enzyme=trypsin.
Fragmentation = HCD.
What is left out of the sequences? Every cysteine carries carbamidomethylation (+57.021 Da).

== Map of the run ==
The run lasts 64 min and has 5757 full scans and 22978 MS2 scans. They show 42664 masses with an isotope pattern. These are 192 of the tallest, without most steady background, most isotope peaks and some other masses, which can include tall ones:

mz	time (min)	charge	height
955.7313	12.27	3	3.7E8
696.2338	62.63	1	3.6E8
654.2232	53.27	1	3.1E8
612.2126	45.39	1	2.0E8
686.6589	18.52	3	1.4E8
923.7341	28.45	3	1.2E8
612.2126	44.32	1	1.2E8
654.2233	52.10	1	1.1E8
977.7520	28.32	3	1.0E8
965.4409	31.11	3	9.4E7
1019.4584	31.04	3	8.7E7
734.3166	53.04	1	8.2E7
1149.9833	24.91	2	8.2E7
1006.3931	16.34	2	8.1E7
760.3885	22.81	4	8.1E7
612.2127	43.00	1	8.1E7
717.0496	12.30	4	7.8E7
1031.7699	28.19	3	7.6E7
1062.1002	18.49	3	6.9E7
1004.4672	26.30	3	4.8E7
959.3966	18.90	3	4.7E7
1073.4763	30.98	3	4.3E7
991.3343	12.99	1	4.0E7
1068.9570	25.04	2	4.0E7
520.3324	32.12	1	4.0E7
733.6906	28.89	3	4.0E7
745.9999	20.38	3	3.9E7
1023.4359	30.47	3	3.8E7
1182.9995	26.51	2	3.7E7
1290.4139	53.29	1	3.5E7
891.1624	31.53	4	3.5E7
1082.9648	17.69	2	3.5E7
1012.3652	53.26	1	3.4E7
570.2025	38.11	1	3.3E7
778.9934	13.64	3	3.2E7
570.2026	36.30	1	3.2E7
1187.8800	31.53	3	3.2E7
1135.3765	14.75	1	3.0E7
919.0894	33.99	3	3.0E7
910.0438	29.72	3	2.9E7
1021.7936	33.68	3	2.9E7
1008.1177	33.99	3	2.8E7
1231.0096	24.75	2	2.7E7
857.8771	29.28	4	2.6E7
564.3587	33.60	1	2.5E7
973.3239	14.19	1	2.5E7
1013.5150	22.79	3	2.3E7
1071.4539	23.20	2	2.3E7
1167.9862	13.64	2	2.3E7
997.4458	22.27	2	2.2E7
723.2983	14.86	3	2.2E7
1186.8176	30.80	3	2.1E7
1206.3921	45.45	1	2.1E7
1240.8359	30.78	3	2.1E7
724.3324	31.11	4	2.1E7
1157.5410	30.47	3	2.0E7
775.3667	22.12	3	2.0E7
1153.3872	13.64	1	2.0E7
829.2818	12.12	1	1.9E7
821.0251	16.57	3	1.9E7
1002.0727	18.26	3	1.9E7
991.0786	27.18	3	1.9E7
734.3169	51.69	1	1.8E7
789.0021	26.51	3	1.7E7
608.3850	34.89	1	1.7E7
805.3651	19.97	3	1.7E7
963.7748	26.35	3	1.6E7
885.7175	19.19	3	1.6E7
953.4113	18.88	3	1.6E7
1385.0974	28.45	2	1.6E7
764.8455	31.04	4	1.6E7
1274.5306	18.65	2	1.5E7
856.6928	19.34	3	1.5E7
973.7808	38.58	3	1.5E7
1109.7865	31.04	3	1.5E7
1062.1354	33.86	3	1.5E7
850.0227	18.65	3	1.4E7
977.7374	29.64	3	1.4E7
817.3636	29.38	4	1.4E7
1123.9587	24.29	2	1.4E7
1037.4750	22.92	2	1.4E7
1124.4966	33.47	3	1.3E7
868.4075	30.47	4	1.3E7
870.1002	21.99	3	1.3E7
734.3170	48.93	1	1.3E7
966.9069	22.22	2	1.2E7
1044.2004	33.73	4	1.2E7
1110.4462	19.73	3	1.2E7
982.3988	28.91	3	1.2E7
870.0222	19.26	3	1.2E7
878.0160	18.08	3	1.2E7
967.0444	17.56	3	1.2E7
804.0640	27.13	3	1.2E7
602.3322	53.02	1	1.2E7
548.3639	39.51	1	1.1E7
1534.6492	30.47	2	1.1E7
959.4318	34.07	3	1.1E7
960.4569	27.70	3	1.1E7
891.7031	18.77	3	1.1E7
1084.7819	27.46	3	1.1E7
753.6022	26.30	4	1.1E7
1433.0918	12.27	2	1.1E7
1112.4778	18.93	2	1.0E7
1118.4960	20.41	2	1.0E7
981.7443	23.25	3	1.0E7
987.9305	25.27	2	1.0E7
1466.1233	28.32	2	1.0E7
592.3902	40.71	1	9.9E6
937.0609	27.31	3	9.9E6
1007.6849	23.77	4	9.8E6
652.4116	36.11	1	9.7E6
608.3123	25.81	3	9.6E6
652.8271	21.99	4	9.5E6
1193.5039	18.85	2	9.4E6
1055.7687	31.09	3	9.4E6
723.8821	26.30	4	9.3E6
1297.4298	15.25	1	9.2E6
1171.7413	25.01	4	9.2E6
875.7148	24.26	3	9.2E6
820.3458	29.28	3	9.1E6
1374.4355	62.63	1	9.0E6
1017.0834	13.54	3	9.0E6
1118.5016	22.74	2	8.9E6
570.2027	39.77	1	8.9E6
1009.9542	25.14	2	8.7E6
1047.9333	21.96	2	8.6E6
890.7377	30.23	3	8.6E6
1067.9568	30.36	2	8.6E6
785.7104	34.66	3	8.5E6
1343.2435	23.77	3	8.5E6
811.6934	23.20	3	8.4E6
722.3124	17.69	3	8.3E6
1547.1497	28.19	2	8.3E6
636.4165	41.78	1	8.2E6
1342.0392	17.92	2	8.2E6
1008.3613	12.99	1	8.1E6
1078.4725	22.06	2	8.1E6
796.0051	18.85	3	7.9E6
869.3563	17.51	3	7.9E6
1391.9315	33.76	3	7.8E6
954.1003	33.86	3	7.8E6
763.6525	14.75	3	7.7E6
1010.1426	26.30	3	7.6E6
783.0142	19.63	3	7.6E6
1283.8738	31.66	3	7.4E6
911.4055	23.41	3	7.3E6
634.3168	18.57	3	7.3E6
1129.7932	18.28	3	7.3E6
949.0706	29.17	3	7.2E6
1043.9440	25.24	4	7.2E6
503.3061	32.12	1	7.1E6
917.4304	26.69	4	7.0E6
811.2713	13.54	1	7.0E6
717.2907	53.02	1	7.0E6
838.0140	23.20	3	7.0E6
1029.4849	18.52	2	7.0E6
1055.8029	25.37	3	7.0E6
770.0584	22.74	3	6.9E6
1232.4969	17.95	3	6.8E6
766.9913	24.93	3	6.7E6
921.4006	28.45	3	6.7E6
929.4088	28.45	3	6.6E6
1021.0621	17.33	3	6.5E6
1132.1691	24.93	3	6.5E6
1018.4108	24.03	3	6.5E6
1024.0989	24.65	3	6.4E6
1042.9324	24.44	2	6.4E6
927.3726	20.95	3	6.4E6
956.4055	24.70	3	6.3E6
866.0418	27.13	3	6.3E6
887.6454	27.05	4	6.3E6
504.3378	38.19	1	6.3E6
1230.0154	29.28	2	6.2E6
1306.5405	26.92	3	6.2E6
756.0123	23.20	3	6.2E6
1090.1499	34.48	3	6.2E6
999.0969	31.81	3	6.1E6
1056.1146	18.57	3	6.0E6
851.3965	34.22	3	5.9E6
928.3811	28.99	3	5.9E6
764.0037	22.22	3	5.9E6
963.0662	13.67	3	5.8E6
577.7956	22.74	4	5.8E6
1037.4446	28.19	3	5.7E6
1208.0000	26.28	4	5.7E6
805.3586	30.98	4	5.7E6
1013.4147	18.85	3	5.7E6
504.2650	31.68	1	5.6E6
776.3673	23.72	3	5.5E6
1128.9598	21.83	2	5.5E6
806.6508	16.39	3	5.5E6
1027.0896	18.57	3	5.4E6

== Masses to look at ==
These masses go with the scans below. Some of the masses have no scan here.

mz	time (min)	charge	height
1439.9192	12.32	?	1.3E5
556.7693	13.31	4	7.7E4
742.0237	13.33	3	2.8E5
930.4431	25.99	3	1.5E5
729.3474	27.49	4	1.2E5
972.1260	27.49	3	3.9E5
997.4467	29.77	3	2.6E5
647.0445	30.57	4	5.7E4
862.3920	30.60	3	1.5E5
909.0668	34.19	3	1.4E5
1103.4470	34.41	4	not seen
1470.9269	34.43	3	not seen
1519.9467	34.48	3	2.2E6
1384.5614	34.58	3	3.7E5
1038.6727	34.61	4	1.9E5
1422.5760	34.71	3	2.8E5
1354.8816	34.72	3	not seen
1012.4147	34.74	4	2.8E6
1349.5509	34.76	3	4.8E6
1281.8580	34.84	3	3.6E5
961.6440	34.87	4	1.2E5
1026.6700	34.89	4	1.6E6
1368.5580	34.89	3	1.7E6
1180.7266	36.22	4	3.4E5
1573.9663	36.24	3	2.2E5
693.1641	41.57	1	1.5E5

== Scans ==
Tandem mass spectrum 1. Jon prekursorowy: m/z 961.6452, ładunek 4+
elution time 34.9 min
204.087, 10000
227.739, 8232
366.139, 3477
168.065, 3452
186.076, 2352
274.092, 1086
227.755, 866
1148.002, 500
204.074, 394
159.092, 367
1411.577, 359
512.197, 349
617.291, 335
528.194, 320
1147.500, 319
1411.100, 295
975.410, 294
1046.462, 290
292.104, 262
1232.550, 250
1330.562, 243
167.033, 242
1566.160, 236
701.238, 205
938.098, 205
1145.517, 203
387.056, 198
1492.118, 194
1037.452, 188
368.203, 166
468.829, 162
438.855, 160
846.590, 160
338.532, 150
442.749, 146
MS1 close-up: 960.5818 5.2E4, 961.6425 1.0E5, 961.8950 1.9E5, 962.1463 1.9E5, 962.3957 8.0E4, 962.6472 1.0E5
Fragment annotation: 617.291: y5, 975.410: y8, 1145.517: y10, 1232.550: y11, 168.065: ox HexNAc-2H2O, 186.076: ox HexNAc-H2O, 204.087: ox HexNAc, 366.139: ox HexHexNAc, 512.197: ox HexHexNAcFuc, 528.194: ox Hex2HexNAc, 1147.500: Y1^2, 1411.100: Y4^2, 1492.118: Y5^2, 159.092: immonium W, 1148.002: Y1^2 isotope
Hits:
1) LDWLGNCSGLNDESYGYK plus an N-glycan near 1753 Da; its composition is open | very likely

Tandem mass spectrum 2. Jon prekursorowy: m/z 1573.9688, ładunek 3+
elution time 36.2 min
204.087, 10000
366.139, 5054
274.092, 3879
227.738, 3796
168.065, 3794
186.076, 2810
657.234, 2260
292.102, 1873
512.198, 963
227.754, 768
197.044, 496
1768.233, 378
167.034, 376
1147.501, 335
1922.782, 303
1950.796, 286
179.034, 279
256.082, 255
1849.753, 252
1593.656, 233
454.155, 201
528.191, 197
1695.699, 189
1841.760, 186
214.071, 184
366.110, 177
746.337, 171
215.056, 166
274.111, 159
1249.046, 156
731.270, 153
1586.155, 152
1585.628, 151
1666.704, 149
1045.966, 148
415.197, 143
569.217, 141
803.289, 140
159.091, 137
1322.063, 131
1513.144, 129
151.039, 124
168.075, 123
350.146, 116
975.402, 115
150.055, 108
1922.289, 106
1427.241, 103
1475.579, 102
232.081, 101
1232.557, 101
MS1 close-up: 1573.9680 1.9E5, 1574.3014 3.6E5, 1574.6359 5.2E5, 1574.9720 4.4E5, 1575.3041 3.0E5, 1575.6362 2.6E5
Fragment annotation: 746.337: y6, 975.402: y8, 1232.557: y11, 415.197: b3, 168.065: ox HexNAc-2H2O, 186.076: ox HexNAc-H2O, 204.087: ox HexNAc, 274.092: ox NeuAc-H2O, 292.102: ox NeuAc, 366.139: ox HexHexNAc, 512.198: ox HexHexNAcFuc, 528.191: ox Hex2HexNAc, 657.234: ox HexHexNAcNeuAc, 1045.966: Y0^2, 1147.501: Y1^2, 1249.046: Y2^2, 1322.063: Y2+Fuc^2, 159.091: immonium W
Hits:
1) LDWLGN[Glycan:HexNAc6Hex6Fuc1NeuAc1]CSGLNDESYGYK isolated at M+1 | very likely

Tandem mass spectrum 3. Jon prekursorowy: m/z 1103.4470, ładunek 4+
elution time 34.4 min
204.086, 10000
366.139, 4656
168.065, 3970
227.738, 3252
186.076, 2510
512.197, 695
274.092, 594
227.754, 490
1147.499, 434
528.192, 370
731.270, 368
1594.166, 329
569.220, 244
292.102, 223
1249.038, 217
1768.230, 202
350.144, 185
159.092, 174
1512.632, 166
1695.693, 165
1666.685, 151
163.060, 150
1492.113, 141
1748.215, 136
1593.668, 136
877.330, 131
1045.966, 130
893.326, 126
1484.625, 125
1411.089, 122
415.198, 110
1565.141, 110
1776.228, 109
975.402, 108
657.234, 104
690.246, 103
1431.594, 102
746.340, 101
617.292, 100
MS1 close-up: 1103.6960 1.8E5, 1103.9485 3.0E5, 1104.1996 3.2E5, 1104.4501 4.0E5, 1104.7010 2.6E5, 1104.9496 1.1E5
Fragment annotation: 617.292: y5, 746.340: y6, 975.402: y8, 415.198: b3, 168.065: ox HexNAc-2H2O, 186.076: ox HexNAc-H2O, 204.086: ox HexNAc, 274.092: ox NeuAc-H2O, 292.102: ox NeuAc, 366.139: ox HexHexNAc, 528.192: ox Hex2HexNAc, 657.234: ox HexHexNAcNeuAc, 1045.966: Y0^2, 1147.499: Y1^2, 1249.038: Y2^2, 1411.089: Y4^2, 1492.113: Y5^2, 159.092: immonium W
Hits:
1) LDWLGNCSGLNDESYGYK with an N-glycan of about 2320 Da, composition not settled | very likely

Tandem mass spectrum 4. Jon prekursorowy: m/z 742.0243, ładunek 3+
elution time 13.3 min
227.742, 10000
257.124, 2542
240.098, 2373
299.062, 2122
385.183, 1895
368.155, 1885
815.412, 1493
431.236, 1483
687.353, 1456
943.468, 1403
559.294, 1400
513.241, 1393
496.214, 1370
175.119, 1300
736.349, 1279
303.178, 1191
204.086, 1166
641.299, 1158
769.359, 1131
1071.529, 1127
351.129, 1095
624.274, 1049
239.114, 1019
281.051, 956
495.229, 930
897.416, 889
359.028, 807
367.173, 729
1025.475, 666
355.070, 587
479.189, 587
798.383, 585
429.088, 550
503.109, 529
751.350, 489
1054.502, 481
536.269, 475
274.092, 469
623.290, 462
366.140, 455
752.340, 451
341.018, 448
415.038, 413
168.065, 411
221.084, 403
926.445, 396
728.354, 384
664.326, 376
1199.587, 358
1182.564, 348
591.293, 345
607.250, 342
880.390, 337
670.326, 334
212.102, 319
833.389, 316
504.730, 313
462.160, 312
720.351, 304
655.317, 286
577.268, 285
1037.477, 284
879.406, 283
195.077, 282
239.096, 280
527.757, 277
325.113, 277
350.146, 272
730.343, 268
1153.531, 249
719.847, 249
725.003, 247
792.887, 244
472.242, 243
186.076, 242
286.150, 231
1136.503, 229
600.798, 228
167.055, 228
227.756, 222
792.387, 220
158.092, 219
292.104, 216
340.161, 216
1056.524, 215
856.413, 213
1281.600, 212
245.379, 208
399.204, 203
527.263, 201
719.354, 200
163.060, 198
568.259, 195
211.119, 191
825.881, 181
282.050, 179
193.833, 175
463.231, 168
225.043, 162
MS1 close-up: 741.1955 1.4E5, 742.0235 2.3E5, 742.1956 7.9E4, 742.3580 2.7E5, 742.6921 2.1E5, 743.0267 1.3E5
Fragment annotation: 175.119: y1, 303.178: y2, 431.236: y3, 559.294: y4, 687.353: y5, 815.412: y6, 943.468: y7, 472.242: y7^2, 1071.529: y8, 536.269: y8^2, 1199.587: y9, 664.326: y10^2, 728.354: y11^2, 792.387: y12^2, 856.413: y13^2, 257.124: b2, 385.183: b3, 513.241: b4, 641.299: b5, 769.359: b6, 897.416: b7, 1025.475: b8, 1153.531: b9, 1281.600: b10, 158.092: y1-NH3, 286.150: y2-NH3, 670.326: y5-NH3, 798.383: y6-NH3, 926.445: y7-NH3, 1054.502: y8-NH3, 527.757: y8-NH3^2, 1182.564: y9-NH3, 719.847: y11-NH3^2, 239.114: b2-H2O, 240.098: b2-NH3, 367.173: b3-H2O, 368.155: b3-NH3, 495.229: b4-H2O, 496.214: b4-NH3, 623.290: b5-H2O, 624.274: b5-NH3, 751.350: b6-H2O, 879.406: b7-H2O, 880.390: b7-NH3, 1136.503: b9-NH3, 736.349: prec-NH3^3, 720.351: y11-NH3^2 isotope, 792.887: y12^2 isotope
Hits:
1) QQQQQQQQQQQQQQQQR | near certain

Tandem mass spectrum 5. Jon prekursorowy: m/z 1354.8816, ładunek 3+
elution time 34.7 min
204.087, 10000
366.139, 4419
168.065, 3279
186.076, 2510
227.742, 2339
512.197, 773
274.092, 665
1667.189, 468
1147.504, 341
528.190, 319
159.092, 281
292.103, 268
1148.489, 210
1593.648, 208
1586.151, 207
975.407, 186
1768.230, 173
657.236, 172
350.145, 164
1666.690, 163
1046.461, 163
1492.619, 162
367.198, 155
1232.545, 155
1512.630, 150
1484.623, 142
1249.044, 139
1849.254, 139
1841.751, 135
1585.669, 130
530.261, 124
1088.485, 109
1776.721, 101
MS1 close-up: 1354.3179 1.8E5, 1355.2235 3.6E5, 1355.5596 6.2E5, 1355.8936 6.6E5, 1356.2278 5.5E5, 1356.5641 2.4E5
Fragment annotation: 367.198: y3, 530.261: y4, 975.407: y8, 1088.485: y9, 1232.545: y11, 168.065: ox HexNAc-2H2O, 186.076: ox HexNAc-H2O, 204.087: ox HexNAc, 366.139: ox HexHexNAc, 512.197: ox HexHexNAcFuc, 528.190: ox Hex2HexNAc, 1147.504: Y1^2, 1249.044: Y2^2, 159.092: immonium W
Hits:
1) LDWLGNCSGLNDESYGYK, glycosylated (about 1972 Da of glycan, composition uncertain) | very likely

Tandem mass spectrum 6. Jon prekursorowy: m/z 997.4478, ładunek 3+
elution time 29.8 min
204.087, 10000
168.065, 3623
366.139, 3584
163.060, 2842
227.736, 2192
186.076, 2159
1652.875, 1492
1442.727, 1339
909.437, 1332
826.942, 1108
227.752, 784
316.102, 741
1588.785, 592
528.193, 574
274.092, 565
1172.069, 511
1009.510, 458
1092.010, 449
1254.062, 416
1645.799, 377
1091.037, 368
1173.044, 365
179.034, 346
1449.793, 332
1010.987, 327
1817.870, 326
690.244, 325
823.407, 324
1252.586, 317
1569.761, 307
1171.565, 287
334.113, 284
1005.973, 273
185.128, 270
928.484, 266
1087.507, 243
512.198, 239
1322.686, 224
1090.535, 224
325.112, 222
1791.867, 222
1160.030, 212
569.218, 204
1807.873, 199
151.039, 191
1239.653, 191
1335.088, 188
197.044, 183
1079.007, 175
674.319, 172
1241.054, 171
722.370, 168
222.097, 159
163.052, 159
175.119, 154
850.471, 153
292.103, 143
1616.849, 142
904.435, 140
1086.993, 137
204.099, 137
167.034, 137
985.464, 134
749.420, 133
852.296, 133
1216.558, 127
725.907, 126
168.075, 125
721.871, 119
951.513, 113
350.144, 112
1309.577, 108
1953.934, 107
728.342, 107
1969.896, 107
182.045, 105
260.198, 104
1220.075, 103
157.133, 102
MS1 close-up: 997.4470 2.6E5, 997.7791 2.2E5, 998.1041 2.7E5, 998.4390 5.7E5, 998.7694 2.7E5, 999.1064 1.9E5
Fragment annotation: 260.198: y2, 749.420: y7, 850.471: y8, 951.513: y9, 185.128: b2, 157.133: a2, 168.065: ox HexNAc-2H2O, 186.076: ox HexNAc-H2O, 204.087: ox HexNAc, 366.139: ox HexHexNAc, 528.193: ox Hex2HexNAc, 826.942: Y1^2, 928.484: Y2^2, 1009.510: Y3^2, 1090.535: Y4^2, 1171.565: Y5^2, 1449.793: Y0, 1652.875: Y1, 1091.037: Y4^2 isotope, 1172.069: Y5^2 isotope
Hits:
1) LAVTNTTMTGTVLK with an N-glycan of about 1541 Da, composition not settled | very likely

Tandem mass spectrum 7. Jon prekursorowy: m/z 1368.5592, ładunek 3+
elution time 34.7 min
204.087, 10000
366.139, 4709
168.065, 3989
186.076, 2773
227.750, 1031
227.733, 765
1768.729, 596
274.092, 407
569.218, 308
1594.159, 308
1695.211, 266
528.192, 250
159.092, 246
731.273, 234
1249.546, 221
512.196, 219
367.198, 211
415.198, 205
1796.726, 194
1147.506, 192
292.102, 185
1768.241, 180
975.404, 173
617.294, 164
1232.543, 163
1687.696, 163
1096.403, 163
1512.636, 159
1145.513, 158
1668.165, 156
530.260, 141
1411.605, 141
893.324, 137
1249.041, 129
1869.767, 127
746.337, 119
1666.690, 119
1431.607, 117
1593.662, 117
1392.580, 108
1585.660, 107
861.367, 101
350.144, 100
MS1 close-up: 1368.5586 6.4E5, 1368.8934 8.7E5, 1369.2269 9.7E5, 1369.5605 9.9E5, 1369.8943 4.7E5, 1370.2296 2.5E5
Fragment annotation: 367.198: y3, 530.260: y4, 617.294: y5, 746.337: y6, 861.367: y7, 975.404: y8, 1145.513: y10, 1232.543: y11, 1392.580: y12, 415.198: b3, 168.065: ox HexNAc-2H2O, 186.076: ox HexNAc-H2O, 204.087: ox HexNAc, 366.139: ox HexHexNAc, 512.196: ox HexHexNAcFuc, 528.192: ox Hex2HexNAc, 1147.506: Y1^2, 1249.041: Y2^2, 159.092: immonium W, 1249.546: Y2^2 isotope
Hits:
1) LDWLGNCSGLNDESYGYK with an N-glycan of about 2013 Da, composition not settled | very likely

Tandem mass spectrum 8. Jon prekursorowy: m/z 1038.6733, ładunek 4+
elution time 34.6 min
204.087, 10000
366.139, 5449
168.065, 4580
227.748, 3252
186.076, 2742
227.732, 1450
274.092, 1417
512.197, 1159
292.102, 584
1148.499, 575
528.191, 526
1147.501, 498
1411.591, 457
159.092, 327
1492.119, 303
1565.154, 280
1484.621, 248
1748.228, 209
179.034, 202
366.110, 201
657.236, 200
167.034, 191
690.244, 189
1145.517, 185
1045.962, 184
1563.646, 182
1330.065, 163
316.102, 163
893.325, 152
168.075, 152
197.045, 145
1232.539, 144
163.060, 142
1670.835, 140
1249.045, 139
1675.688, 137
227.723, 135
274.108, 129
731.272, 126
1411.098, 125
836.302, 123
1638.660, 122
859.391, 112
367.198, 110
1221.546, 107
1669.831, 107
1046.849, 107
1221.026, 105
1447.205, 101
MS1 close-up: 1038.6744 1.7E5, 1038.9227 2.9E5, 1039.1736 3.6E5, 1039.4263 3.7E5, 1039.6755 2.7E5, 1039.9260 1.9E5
Fragment annotation: 367.198: y3, 1145.517: y10, 1232.539: y11, 1563.646: y14, 859.391: b7, 168.065: ox HexNAc-2H2O, 186.076: ox HexNAc-H2O, 204.087: ox HexNAc, 274.092: ox NeuAc-H2O, 292.102: ox NeuAc, 366.139: ox HexHexNAc, 512.197: ox HexHexNAcFuc, 528.191: ox Hex2HexNAc, 657.236: ox HexHexNAcNeuAc, 1045.962: Y0^2, 1147.501: Y1^2, 1249.045: Y2^2, 1330.065: Y3^2, 1411.098: Y4^2, 1492.119: Y5^2, 159.092: immonium W, 1411.591: Y4^2 isotope
Hits:
1) LDWLGN[Glycan:HexNAc4Hex5Fuc1NeuAc1]CSGLNDESYGYK isolated at M+1 | very likely

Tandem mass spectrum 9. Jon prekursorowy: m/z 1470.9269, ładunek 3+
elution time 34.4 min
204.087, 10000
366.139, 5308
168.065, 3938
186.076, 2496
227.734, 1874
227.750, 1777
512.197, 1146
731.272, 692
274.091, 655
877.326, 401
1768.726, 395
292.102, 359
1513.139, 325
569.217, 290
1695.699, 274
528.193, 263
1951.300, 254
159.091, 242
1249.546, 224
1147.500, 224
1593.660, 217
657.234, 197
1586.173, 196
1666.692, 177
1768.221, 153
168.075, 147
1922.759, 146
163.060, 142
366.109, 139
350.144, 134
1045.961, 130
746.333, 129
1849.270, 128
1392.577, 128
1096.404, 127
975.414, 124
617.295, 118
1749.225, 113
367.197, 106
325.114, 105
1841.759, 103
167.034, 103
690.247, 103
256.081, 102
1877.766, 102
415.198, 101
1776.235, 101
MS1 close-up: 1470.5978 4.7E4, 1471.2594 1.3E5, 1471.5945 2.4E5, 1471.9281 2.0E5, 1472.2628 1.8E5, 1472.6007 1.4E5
Fragment annotation: 367.197: y3, 617.295: y5, 746.333: y6, 975.414: y8, 1392.577: y12, 415.198: b3, 168.065: ox HexNAc-2H2O, 186.076: ox HexNAc-H2O, 204.087: ox HexNAc, 274.091: ox NeuAc-H2O, 292.102: ox NeuAc, 366.139: ox HexHexNAc, 528.193: ox Hex2HexNAc, 657.234: ox HexHexNAcNeuAc, 1045.961: Y0^2, 1147.500: Y1^2, 159.091: immonium W
Hits:
1) LDWLGNCSGLNDESYGYK with an N-glycan of about 2320 Da, composition not settled | very likely

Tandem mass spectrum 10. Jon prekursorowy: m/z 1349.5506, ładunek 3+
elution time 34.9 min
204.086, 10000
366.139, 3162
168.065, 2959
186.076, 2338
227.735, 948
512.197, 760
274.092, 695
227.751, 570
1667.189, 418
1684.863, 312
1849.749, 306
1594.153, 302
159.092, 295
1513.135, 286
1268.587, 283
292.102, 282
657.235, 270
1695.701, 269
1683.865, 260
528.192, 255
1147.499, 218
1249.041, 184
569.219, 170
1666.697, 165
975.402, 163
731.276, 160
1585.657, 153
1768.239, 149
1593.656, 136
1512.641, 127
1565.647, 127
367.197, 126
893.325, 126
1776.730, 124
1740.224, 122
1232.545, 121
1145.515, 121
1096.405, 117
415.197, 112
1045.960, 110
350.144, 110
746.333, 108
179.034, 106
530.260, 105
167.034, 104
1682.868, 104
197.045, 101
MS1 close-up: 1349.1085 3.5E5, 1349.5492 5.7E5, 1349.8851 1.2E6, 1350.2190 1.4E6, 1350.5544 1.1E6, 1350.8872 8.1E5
Fragment annotation: 367.197: y3, 530.260: y4, 746.333: y6, 975.402: y8, 1145.515: y10, 1232.545: y11, 415.197: b3, 168.065: ox HexNAc-2H2O, 186.076: ox HexNAc-H2O, 204.086: ox HexNAc, 366.139: ox HexHexNAc, 512.197: ox HexHexNAcFuc, 528.192: ox Hex2HexNAc, 1045.960: Y0^2, 1147.499: Y1^2, 1249.041: Y2^2, 159.092: immonium W
Hits:
1) LDWLGNCSGLNDESYGYK plus an N-glycan near 1956 Da; its composition is open | very likely

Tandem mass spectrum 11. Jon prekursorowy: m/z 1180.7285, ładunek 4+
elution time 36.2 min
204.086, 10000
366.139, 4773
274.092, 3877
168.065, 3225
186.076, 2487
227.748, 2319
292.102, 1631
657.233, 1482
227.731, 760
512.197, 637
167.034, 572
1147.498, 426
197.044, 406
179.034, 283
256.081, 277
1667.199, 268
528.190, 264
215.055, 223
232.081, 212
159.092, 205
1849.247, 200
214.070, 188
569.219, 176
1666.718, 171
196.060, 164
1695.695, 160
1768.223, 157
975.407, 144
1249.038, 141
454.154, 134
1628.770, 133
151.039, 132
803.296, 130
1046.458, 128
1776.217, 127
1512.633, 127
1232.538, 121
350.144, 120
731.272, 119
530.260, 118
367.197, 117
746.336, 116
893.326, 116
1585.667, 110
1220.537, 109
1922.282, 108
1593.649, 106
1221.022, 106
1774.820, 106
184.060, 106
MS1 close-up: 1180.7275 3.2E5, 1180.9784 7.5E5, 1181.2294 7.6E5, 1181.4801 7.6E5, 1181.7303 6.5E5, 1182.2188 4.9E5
Fragment annotation: 367.197: y3, 530.260: y4, 746.336: y6, 975.407: y8, 1232.538: y11, 168.065: ox HexNAc-2H2O, 186.076: ox HexNAc-H2O, 204.086: ox HexNAc, 274.092: ox NeuAc-H2O, 292.102: ox NeuAc, 366.139: ox HexHexNAc, 512.197: ox HexHexNAcFuc, 528.190: ox Hex2HexNAc, 657.233: ox HexHexNAcNeuAc, 1147.498: Y1^2, 1220.537: Y1+Fuc^2, 1249.038: Y2^2, 159.092: immonium W
Hits:
1) LDWLGN[Glycan:HexNAc6Hex6Fuc1NeuAc1]CSGLNDESYGYK isolated at M+1 | very likely

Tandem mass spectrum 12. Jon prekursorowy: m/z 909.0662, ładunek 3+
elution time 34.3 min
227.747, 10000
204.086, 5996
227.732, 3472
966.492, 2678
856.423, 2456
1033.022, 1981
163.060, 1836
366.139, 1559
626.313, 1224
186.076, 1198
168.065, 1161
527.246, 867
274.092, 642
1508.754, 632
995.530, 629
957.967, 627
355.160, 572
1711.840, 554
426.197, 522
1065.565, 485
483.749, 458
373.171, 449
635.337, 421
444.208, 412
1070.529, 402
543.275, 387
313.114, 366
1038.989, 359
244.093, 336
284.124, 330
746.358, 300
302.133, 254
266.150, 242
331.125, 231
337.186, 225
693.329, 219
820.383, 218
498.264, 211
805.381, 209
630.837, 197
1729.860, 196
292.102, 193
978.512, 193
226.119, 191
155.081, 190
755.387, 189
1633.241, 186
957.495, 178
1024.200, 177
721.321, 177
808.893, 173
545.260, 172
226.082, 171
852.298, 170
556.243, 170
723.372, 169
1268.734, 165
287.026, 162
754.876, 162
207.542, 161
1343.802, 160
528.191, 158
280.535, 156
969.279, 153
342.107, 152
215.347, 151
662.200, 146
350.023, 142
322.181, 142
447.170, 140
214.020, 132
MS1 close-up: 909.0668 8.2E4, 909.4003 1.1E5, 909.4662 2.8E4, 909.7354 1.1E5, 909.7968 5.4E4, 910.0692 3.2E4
Fragment annotation: 635.337: y5, 966.492: y8, 483.749: y8^2, 1065.565: y9, 244.093: b2, 331.125: b3, 444.208: b4, 543.275: b5, 226.082: b2-H2O, 313.114: b3-H2O, 426.197: b4-H2O, 856.423: b8-H2O, 168.065: ox HexNAc-2H2O, 186.076: ox HexNAc-H2O, 204.086: ox HexNAc, 366.139: ox HexHexNAc, 528.191: ox Hex2HexNAc, 957.967: Y2^2, 1038.989: Y3^2, 1508.754: Y0, 1711.840: Y1, 721.321: internal-PFSPYE
Hits:
1) NESIVPFSPYEVK carrying about 1216 Da of N-glycan of unsettled composition | very likely

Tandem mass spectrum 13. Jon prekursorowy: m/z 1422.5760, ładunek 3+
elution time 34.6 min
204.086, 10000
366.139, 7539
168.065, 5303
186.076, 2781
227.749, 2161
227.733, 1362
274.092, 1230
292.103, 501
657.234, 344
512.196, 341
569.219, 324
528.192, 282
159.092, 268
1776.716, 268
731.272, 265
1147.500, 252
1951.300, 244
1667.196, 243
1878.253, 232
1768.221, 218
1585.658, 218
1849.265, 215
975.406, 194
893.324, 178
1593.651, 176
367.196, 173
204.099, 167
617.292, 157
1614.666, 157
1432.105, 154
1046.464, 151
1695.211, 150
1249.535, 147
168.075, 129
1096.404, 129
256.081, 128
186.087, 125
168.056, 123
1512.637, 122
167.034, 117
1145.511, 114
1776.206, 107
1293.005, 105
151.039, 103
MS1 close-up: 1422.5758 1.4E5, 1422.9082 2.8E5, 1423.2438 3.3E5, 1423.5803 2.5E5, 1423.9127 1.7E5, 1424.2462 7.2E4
Fragment annotation: none
Hits: no confident match

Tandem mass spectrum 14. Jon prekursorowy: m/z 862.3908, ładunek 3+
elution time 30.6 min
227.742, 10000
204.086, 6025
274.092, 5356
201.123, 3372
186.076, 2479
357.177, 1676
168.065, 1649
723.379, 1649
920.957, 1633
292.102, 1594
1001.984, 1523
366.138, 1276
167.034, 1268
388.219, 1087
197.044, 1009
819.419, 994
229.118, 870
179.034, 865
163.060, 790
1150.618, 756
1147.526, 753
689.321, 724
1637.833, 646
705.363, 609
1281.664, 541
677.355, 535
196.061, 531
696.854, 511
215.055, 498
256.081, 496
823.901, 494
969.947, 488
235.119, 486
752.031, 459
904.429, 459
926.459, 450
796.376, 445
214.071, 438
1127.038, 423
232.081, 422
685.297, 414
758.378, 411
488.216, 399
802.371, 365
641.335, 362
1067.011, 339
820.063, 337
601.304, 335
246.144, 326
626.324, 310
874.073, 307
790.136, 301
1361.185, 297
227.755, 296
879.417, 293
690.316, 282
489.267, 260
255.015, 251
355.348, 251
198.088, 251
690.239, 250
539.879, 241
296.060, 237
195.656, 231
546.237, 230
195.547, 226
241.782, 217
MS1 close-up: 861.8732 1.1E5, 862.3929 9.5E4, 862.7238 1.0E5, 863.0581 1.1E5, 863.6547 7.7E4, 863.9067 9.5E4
Fragment annotation: 388.219: y4, 489.267: y5, 626.324: y6, 723.379: y7, 1150.618: y12, 1281.664: y13, 641.335: y13^2, 705.363: y14^2, 229.118: b2, 357.177: b3, 488.216: b4, 802.371: b8, 696.854: y14-NH3^2, 685.297: b7-H2O, 201.123: a2, 168.065: ox HexNAc-2H2O, 186.076: ox HexNAc-H2O, 204.086: ox HexNAc, 274.092: ox NeuAc-H2O, 292.102: ox NeuAc, 366.138: ox HexHexNAc, 819.419: Y0^2, 920.957: Y1^2, 1637.833: Y0, 235.119: internal-PH
Hits:
1) DIQMGSAVLPHTPGSK plus O-linked sugar of composition HexNAc1Hex1NeuAc2 (+947.323 Da), site not determined | very likely

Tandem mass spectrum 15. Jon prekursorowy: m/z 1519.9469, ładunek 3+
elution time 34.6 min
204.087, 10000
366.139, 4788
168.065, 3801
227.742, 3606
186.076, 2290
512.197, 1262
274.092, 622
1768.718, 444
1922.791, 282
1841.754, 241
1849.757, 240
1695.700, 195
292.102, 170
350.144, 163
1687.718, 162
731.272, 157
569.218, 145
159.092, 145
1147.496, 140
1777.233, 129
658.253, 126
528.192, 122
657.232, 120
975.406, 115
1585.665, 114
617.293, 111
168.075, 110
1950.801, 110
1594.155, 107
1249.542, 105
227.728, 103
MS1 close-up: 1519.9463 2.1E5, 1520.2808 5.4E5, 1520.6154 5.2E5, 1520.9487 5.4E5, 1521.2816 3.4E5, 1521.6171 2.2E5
Fragment annotation: none
Hits: no peptide assigned

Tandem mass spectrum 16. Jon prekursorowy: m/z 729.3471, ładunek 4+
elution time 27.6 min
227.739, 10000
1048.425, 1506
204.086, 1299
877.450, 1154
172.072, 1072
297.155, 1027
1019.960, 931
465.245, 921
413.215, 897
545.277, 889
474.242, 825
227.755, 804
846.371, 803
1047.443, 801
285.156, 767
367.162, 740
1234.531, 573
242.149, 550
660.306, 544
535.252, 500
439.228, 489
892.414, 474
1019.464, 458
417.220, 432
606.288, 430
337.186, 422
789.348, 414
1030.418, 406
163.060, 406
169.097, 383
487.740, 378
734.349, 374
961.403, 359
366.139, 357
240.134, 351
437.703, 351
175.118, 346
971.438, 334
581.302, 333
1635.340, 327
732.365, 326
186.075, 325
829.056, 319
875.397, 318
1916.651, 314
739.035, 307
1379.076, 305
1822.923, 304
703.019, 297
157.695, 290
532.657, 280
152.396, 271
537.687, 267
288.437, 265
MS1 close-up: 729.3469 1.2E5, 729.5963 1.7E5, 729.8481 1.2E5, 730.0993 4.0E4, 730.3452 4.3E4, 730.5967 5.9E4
Fragment annotation: 175.118: y1, 417.220: y5, 474.242: y6, 545.277: y7, 660.306: y8, 789.348: y9, 846.371: y10, 1047.443: y12, 1019.464: y23^2, 172.072: b2, 285.156: b3, 413.215: b4, 581.302: b6, 877.450: b9, 1030.418: y12-NH3, 732.365: b8-NH3, 240.134: internal-APA, 297.155: internal-QPA, 337.186: internal-PAPA, 367.162: internal-PPGD, 439.228: internal-PAAQA, 465.245: internal-PAPAQ, 535.252: internal-PPGDPA, 1019.960: y23^2 isotope
Hits:
1) GNLQPAPAQPPGDPAAQASVSNGEDAGGGAGR | very likely

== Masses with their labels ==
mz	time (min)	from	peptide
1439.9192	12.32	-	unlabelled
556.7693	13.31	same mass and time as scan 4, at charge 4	QQQQQQQQQQQQQQQQR
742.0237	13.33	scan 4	QQQQQQQQQQQQQQQQR
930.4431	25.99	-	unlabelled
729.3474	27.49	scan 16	GNLQPAPAQPPGDPAAQASVSNGEDAGGGAGR
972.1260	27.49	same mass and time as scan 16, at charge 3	GNLQPAPAQPPGDPAAQASVSNGEDAGGGAGR
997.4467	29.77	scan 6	LAVTNTTMTGTVLK, glycosylated (about 1541 Da of glycan, composition uncertain)
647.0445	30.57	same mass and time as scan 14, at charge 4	DIQMGSAVLPHTPGSK plus O-linked sugar of composition HexNAc1Hex1NeuAc2 (+947.323 Da), site not determined
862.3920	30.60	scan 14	DIQMGSAVLPHTPGSK + O-linked sugar of composition HexNAc1Hex1NeuAc2 (+947.323 Da) (site open)
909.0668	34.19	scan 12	NESIVPFSPYEVK plus an N-glycan near 1216 Da; its composition is open
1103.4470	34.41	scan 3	LDWLGNCSGLNDESYGYK with an N-glycan of about 2320 Da, composition not settled
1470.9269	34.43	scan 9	LDWLGNCSGLNDESYGYK carrying about 2320 Da of N-glycan of unsettled composition
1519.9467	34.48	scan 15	unlabelled
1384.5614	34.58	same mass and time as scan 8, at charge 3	LDWLGN[Glycan:HexNAc4Hex5Fuc1NeuAc1]CSGLNDESYGYK isolated at M+1
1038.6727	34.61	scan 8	LDWLGN[Glycan:HexNAc4Hex5Fuc1NeuAc1]CSGLNDESYGYK isolated at M+1
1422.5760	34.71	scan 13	unlabelled
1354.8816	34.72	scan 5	LDWLGNCSGLNDESYGYK with an N-glycan of about 1972 Da, composition not settled
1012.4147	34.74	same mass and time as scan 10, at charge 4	LDWLGNCSGLNDESYGYK carrying about 1956 Da of N-glycan of unsettled composition
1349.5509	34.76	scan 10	LDWLGNCSGLNDESYGYK with an N-glycan of about 1956 Da, composition not settled
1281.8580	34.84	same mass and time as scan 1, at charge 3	LDWLGNCSGLNDESYGYK, glycosylated (about 1753 Da of glycan, composition uncertain)
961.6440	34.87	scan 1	LDWLGNCSGLNDESYGYK with an N-glycan of about 1753 Da, composition not settled
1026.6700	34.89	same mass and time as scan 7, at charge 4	LDWLGNCSGLNDESYGYK plus an N-glycan near 2013 Da; its composition is open
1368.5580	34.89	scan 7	LDWLGNCSGLNDESYGYK, glycosylated (about 2013 Da of glycan, composition uncertain)
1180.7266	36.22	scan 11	LDWLGN[Glycan:HexNAc6Hex6Fuc1NeuAc1]CSGLNDESYGYK isolated at M+1
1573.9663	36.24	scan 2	LDWLGN[Glycan:HexNAc6Hex6Fuc1NeuAc1]CSGLNDESYGYK isolated at M+1
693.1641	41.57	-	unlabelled